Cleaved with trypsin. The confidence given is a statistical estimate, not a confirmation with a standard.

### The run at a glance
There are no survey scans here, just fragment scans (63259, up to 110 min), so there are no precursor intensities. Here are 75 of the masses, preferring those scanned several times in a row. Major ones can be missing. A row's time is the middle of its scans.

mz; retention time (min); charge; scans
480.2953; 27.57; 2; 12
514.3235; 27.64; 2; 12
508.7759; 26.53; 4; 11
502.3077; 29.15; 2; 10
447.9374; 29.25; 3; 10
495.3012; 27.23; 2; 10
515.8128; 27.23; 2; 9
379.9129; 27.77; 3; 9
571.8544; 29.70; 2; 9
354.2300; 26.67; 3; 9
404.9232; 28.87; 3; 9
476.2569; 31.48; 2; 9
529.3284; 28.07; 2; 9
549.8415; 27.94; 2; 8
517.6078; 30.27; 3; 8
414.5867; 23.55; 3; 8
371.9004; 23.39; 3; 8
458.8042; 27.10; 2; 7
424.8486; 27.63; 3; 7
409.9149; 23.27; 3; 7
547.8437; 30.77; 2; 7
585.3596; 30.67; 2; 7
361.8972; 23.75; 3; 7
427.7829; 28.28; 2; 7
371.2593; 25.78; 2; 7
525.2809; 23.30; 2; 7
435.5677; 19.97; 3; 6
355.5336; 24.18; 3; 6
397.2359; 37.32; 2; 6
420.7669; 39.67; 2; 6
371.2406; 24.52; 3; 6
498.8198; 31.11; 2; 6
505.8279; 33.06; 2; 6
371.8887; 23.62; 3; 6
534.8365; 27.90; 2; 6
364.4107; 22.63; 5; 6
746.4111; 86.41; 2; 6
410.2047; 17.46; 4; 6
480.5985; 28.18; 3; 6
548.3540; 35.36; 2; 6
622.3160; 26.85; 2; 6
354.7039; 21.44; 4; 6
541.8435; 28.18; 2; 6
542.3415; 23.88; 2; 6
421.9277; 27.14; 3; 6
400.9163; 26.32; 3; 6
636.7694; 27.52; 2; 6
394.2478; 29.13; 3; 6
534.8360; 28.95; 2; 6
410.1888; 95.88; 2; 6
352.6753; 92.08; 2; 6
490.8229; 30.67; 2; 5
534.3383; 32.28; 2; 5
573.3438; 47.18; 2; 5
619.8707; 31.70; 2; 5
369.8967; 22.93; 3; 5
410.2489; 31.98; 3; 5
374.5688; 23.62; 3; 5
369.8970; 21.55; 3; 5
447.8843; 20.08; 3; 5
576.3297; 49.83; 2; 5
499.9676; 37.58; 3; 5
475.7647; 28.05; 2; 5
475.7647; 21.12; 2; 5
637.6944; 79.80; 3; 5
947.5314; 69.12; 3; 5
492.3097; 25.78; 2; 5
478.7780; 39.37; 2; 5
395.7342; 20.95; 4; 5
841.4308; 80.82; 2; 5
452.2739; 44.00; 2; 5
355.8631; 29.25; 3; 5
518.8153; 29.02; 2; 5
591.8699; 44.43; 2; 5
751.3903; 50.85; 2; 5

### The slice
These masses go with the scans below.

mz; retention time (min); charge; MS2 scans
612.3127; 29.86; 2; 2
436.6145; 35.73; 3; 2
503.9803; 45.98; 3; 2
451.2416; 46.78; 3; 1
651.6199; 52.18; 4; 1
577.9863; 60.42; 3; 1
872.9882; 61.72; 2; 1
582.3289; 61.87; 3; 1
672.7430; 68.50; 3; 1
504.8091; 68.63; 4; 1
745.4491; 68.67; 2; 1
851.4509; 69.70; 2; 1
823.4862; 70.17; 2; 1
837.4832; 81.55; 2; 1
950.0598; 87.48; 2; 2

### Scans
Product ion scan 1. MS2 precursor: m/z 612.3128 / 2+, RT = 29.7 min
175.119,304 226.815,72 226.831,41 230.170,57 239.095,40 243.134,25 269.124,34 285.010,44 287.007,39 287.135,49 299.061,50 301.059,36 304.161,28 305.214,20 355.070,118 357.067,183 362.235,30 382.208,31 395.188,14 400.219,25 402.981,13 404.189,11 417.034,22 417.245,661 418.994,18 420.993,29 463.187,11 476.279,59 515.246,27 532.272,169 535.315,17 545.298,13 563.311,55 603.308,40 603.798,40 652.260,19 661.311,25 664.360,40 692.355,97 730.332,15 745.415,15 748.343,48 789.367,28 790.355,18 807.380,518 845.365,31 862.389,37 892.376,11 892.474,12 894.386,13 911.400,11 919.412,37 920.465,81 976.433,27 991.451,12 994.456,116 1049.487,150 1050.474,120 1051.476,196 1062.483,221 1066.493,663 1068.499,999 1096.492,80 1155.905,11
Annotated peaks:
  175.119 y1
  304.161 y2
  417.245 y3
  532.272 y4
  661.311 y5
  748.343 y6
  862.389 y7
  362.235 b1
  476.279 b2
  563.311 b3
  692.355 b4
  807.380 b5
  920.465 b6
  287.135 y2-NH3
  400.219 y3-NH3
  515.246 y4-NH3
  730.332 y6-H2O
  845.365 y7-NH3
  545.298 b3-H2O
  789.367 b5-H2O
  790.355 b5-NH3
  535.315 a3
  664.360 a4
  892.474 a6
  603.308 prec-H2O++
  603.798 prec-NH3++
  243.134 internal LE
  305.214 tag ion
Top candidate: (+304.21)-GNSEDLER
Confidence: secure

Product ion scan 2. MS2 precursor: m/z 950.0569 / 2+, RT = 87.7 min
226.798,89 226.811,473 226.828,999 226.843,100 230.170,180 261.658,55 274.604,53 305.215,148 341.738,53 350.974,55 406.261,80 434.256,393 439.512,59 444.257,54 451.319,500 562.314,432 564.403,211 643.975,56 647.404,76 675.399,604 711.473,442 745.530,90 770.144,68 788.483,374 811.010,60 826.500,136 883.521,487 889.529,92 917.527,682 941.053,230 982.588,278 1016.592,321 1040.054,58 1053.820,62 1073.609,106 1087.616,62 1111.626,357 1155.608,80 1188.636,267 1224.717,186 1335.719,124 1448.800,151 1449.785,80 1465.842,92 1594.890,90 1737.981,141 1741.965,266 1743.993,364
Annotated peaks:
  451.319 y1
  564.403 y2
  711.473 y3
  826.500 y4
  883.521 y5
  982.588 y6
  1111.626 y7
  1224.717 y8
  1465.842 y10
  434.256 b1
  562.314 b2
  675.399 b3
  788.483 b4
  917.527 b5
  1016.592 b6
  1073.609 b7
  1188.636 b8
  1335.719 b9
  1448.800 b10
  406.261 a1
  647.404 a3
  889.529 a5
  941.053 prec-H2O++
  305.215 tag ion
Top candidate: (+304.21)-EQLLEVGDFLK(+304.21)
Confidence: secure

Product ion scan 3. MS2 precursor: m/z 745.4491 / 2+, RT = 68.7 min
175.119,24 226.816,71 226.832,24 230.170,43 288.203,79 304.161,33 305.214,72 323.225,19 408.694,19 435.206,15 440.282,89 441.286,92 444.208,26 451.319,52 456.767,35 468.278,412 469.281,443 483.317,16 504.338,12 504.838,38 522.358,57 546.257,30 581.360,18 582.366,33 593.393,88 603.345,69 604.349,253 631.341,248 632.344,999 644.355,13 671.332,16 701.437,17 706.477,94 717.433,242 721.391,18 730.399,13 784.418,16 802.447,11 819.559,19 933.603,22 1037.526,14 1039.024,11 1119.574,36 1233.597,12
Annotated peaks:
  451.319 y1
  522.358 y2
  593.393 y3
  706.477 y4
  819.559 y5
  933.603 y6
  444.208 b5
  671.332 b7
  784.418 b8
  305.214 tag ion
Top candidate: LADSGLNIIAAK(+304.21)
Confidence: probable

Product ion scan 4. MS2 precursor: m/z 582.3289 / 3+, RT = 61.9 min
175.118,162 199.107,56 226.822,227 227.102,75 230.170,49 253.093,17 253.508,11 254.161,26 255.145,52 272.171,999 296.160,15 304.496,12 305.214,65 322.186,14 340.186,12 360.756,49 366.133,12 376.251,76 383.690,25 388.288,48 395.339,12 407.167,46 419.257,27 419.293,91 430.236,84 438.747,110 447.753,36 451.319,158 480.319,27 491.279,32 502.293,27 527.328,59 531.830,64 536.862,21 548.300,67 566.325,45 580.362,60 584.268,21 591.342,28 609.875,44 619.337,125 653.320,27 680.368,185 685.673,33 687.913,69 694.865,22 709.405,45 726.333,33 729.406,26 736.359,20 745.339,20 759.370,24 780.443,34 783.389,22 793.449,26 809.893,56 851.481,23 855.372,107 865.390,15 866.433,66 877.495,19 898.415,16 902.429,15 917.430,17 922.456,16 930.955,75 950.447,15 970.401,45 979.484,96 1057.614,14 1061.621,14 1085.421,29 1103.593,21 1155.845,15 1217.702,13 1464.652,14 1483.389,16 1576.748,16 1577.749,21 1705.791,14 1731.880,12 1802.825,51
Annotated peaks:
  451.319 y1
  580.362 y2
  709.405 y3
  780.443 y4
  851.481 y5
  566.325 b3
  680.368 b4
  793.449 b5
  305.214 tag ion
Top candidate: (+304.21)-FGGNLTAAEEK(+304.21)
Confidence: probable

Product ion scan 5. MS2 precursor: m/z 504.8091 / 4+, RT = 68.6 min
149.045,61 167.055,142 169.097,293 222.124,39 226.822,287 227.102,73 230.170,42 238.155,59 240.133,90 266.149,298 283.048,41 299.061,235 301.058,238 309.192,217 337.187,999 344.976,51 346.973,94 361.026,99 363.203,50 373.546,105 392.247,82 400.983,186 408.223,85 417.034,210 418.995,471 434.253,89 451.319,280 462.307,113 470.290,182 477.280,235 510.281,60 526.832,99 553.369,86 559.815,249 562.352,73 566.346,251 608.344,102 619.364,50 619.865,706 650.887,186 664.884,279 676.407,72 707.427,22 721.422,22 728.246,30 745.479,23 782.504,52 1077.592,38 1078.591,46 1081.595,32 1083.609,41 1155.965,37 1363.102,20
Annotated peaks:
  451.319 y1
  566.346 y2
  392.247 b1
  470.290 b3++
  526.832 b4++
  562.352 b5++
  619.865 b6++
  676.407 b7++
Top candidate: (+304.21)-SK(+304.21)DLADLVDK(+304.21)
Confidence: secure

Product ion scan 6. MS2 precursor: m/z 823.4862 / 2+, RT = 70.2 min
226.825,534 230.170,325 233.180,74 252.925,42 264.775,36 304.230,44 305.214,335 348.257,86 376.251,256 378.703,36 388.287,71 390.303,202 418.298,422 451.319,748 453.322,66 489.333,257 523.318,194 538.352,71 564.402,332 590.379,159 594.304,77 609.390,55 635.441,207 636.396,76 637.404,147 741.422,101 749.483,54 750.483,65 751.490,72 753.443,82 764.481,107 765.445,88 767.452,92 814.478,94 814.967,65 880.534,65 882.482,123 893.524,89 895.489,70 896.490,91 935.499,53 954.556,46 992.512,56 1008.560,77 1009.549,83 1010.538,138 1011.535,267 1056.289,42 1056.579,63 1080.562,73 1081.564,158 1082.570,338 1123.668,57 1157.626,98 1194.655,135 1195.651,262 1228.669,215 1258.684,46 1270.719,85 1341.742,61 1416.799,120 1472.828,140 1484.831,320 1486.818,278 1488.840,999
Annotated peaks:
  451.319 y1
  564.402 y2
  635.441 y3
  764.481 y4
  893.524 y5
  1056.579 y6
  1157.626 y7
  1228.669 y8
  418.298 b1
  489.333 b2
  590.379 b3
  753.443 b4
  882.482 b5
  1011.535 b6
  1082.570 b7
  1195.651 b8
  390.303 a1
  814.478 prec-H2O++
  814.967 prec-NH3++
  305.214 tag ion
Top candidate: (+304.21)-IATYEEALK(+304.21)
Confidence: secure
Likely co-fragmented peptide: (+304.21)-SSDVLEGFGK(+304.21), charge 2, m/z 823.96; its peaks: b3 594.304, b6 935.499, y6 954.556, b7 992.512

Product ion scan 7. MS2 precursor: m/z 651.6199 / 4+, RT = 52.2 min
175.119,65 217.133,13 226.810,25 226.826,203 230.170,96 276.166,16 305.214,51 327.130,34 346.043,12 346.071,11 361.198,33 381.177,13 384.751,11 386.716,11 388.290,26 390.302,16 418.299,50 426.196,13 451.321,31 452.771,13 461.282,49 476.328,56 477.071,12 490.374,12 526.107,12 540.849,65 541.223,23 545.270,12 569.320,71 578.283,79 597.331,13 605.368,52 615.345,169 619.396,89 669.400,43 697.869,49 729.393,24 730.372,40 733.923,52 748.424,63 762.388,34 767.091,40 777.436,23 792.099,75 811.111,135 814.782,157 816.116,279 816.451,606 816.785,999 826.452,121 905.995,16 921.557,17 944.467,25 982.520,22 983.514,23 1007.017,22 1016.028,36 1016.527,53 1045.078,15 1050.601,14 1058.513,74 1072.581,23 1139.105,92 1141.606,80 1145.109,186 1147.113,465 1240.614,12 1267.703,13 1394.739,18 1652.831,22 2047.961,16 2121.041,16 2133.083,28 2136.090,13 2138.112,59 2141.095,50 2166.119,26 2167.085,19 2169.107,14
Annotated peaks:
  175.119 y1
  361.198 y2
  921.557 y4
  461.282 y4++
  1050.601 y5
  569.320 y6++
  1394.739 y8
  697.869 y8++
  762.388 y9++
  1652.831 y10
  729.393 y12+++
  418.299 b1
  476.328 b3++
  540.849 b4++
  605.368 b5++
  669.400 b6++
  733.923 b7++
  777.436 b8++
  905.995 b10++
  748.424 b11+++
  452.771 y4-NH3++
  390.302 a1
  305.214 tag ion
Top candidate: (+304.21)-LTK(+304.21)EEQESEQK(+304.21)WR
Confidence: secure

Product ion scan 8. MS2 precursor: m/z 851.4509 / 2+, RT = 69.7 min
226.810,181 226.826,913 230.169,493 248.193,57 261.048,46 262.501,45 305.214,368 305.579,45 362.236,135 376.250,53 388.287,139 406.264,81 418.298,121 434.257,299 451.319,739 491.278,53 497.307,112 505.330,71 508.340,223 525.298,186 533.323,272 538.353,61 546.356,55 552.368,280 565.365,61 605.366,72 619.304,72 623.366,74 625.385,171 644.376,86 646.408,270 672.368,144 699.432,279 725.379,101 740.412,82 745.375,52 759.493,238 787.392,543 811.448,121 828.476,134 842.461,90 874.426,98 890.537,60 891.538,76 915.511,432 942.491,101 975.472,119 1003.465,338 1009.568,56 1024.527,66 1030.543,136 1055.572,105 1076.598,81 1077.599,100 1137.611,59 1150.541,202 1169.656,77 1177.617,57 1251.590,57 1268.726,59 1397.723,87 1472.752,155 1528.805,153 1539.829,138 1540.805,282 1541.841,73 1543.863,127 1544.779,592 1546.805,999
Annotated peaks:
  451.319 y1
  552.368 y2
  699.432 y3
  828.476 y4
  915.511 y5
  1030.543 y6
  1177.617 y7
  362.236 b1
  525.298 b2
  672.368 b3
  787.392 b4
  874.426 b5
  1003.465 b6
  1150.541 b7
  1251.590 b8
  811.448 y4-NH3
  497.307 a2
  644.376 a3
  975.472 a6
  842.461 prec-H2O++
  305.214 tag ion
Top candidate: (+304.21)-GYFDSEFTK(+304.21)
Confidence: secure

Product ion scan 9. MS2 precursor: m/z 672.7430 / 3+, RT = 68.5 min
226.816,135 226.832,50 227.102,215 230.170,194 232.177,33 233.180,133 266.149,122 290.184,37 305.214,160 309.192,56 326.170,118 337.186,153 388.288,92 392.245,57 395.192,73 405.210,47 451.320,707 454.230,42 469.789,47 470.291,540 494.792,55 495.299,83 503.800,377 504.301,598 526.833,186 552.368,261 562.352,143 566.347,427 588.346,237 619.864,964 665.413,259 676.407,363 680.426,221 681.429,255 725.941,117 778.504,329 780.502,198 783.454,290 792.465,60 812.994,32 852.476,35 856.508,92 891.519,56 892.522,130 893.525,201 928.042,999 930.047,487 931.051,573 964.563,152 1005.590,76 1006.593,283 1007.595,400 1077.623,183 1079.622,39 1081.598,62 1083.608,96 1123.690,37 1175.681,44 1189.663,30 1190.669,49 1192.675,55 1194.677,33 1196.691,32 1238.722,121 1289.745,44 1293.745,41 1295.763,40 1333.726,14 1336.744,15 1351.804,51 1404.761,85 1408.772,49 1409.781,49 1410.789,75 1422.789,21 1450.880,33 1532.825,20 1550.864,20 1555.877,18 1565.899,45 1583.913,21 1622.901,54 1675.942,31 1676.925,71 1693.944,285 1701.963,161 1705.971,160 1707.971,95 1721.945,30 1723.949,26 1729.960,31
Same neutral mass as scan 5, at another charge and at about the same time. Shared peaks include scan 5's b1, b3++, b4++, b5++, b6++, b7++, y1 and y2.
Annotated peaks:
  451.320 y1
  566.347 y2
  665.413 y3
  778.504 y4
  893.525 y5
  964.563 y6
  1192.675 y8
  812.994 y9++
  392.245 b1
  470.291 b3++
  526.833 b4++
  1123.690 b5
  562.352 b5++
  1238.722 b6
  619.864 b6++
  1351.804 b7
  676.407 b7++
  1450.880 b8
  725.941 b8++
  1565.899 b9
  783.454 b9++
  305.214 tag ion
Top candidate: (+304.21)-SK(+304.21)DLADLVDK(+304.21)
Confidence: secure

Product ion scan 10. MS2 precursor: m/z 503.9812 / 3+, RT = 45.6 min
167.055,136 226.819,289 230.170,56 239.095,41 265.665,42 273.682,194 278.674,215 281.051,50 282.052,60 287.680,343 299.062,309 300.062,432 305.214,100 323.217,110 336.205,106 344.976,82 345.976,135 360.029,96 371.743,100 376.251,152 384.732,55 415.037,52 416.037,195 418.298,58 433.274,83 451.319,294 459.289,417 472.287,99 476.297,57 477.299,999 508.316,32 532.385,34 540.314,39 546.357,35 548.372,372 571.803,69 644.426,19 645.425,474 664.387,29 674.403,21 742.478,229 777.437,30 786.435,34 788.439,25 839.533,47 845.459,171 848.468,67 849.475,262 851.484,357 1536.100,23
Annotated peaks:
  451.319 y1
  548.372 y2
  645.425 y3
  323.217 y3++
  742.478 y4
  371.743 y4++
  839.533 y5
  376.251 b1
  477.299 b2
  459.289 b2-H2O
  546.357 a3
  305.214 tag ion
Top candidate: (+304.21)-ATPPPPPPK(+304.21)
Confidence: secure

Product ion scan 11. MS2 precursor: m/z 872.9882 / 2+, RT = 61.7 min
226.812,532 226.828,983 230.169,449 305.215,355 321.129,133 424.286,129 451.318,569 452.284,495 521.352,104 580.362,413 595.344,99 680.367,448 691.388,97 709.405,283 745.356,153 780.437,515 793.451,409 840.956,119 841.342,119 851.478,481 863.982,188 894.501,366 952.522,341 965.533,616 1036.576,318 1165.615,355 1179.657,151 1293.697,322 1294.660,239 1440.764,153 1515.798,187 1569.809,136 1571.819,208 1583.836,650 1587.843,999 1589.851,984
Same neutral mass as scan 4, in a different charge state and at about the same time. The peaks in common include scan 4's b4, b5, y1, y2, y3, y4 and y5.
Annotated peaks:
  451.318 y1
  580.362 y2
  709.405 y3
  780.437 y4
  851.478 y5
  952.522 y6
  1179.657 y8
  1293.697 y10
  452.284 b1
  680.367 b4
  793.451 b5
  894.501 b6
  965.533 b7
  1036.576 b8
  1165.615 b9
  1294.660 b10
  691.388 y3-H2O
  424.286 a1
  863.982 prec-H2O++
  305.215 tag ion
Top candidate: (+304.21)-FGGNLTAAEEK(+304.21)
Confidence: secure

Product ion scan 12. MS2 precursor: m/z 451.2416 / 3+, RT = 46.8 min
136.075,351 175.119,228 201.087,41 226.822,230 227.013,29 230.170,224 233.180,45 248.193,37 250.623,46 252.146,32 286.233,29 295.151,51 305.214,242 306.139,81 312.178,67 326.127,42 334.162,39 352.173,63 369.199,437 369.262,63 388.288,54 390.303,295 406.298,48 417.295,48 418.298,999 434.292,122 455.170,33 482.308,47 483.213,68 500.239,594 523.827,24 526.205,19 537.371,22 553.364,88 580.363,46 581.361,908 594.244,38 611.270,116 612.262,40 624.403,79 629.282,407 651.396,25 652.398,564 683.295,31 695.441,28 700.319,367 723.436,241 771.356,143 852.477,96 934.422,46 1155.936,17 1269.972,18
Annotated peaks:
  175.119 y1
  312.178 y2
  369.199 y3
  500.239 y4
  250.623 y4++
  629.282 y5
  700.319 y6
  771.356 y7
  934.422 y8
  418.298 b1
  581.361 b2
  652.398 b3
  723.436 b4
  852.477 b5
  295.151 y2-NH3
  352.173 y3-NH3
  483.213 y4-NH3
  611.270 y5-H2O
  306.139 y5-H2O++
  683.295 y6-NH3
  390.303 a1
  553.364 a2
  624.403 a3
  695.441 a4
  201.087 internal AE
  326.127 internal MGH
  455.170 internal EMGH
  136.075 Y immonium
  305.214 tag ion
Top candidate: (+304.21)-IYAAEMGHR
Confidence: secure

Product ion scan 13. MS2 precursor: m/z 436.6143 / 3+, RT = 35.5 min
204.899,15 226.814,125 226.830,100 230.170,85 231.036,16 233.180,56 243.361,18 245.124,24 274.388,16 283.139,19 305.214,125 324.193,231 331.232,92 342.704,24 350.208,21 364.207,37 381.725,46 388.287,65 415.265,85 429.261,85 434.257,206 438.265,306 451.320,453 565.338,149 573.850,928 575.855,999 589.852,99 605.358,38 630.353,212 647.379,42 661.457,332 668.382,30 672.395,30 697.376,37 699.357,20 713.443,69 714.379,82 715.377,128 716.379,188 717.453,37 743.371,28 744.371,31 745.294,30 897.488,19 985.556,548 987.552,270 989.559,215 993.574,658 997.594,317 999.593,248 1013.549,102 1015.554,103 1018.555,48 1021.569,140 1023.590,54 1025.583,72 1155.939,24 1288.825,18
Annotated peaks: no assignments
Top candidate: unidentified

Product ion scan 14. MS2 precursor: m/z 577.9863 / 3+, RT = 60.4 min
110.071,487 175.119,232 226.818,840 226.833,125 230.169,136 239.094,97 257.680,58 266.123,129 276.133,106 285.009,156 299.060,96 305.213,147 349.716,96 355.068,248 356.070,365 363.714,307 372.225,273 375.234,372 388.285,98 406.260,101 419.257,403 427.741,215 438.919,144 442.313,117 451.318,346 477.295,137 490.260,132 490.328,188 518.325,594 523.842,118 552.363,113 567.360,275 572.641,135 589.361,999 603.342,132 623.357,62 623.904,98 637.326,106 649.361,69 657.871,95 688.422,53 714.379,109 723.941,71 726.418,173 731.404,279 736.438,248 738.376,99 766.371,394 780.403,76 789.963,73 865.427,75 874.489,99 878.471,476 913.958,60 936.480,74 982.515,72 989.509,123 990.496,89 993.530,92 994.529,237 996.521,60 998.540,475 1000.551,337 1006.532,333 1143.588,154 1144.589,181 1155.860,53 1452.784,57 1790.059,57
Annotated peaks:
  175.119 y1
  375.234 y3
  490.260 y4
  603.342 y5
  731.404 y6
  878.471 y7
  1006.532 y8
  1143.588 y9
  419.257 b1
  518.325 b2
  589.361 b3
  726.418 b4
  363.714 b4++
  427.741 b5++
  714.379 y6-NH3
  989.509 y8-NH3
  490.328 a2
  266.123 internal HQ
  276.133 internal QF
  110.071 H immonium
  305.213 tag ion
  1144.589 y9 13C
Top candidate: (+304.21)-NVAHQFQLDSLR
Confidence: secure

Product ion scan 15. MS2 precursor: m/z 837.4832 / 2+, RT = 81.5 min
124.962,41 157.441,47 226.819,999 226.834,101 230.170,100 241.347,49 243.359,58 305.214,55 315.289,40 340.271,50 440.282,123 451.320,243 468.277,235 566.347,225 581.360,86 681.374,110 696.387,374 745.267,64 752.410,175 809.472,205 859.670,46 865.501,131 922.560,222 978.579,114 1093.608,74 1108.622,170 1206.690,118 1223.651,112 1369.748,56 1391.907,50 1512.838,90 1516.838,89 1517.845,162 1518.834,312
Annotated peaks:
  451.320 y1
  566.347 y2
  681.374 y3
  752.410 y4
  865.501 y5
  978.579 y6
  1093.608 y7
  1206.690 y8
  468.277 b1
  581.360 b2
  696.387 b3
  809.472 b4
  922.560 b5
  1108.622 b7
  1223.651 b8
  440.282 a1
  305.214 tag ion
Top candidate: (+304.21)-YLDLIAN(+0.98)DK(+304.21)
Confidence: secure

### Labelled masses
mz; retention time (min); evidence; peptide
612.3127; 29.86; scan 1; (+304.21)-GNSEDLER
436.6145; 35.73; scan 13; not assigned
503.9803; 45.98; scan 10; (+304.21)-ATPPPPPPK(+304.21)
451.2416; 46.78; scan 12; (+304.21)-IYAAEMGHR
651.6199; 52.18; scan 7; (+304.21)-LTK(+304.21)EEQESEQK(+304.21)WR
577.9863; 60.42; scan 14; (+304.21)-NVAHQFQLDSLR
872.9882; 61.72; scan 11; (+304.21)-FGGNLTAAEEK(+304.21)
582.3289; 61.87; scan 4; (+304.21)-FGGNLTAAEEK(+304.21)
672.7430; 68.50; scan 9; (+304.21)-SK(+304.21)DLADLVDK(+304.21)
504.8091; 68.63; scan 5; (+304.21)-SK(+304.21)DLADLVDK(+304.21)
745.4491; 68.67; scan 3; LADSGLNIIAAK(+304.21)
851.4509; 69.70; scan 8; (+304.21)-GYFDSEFTK(+304.21)
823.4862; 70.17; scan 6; (+304.21)-IATYEEALK(+304.21)
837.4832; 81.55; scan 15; (+304.21)-YLDLIAN(+0.98)DK(+304.21)
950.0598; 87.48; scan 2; (+304.21)-EQLLEVGDFLK(+304.21)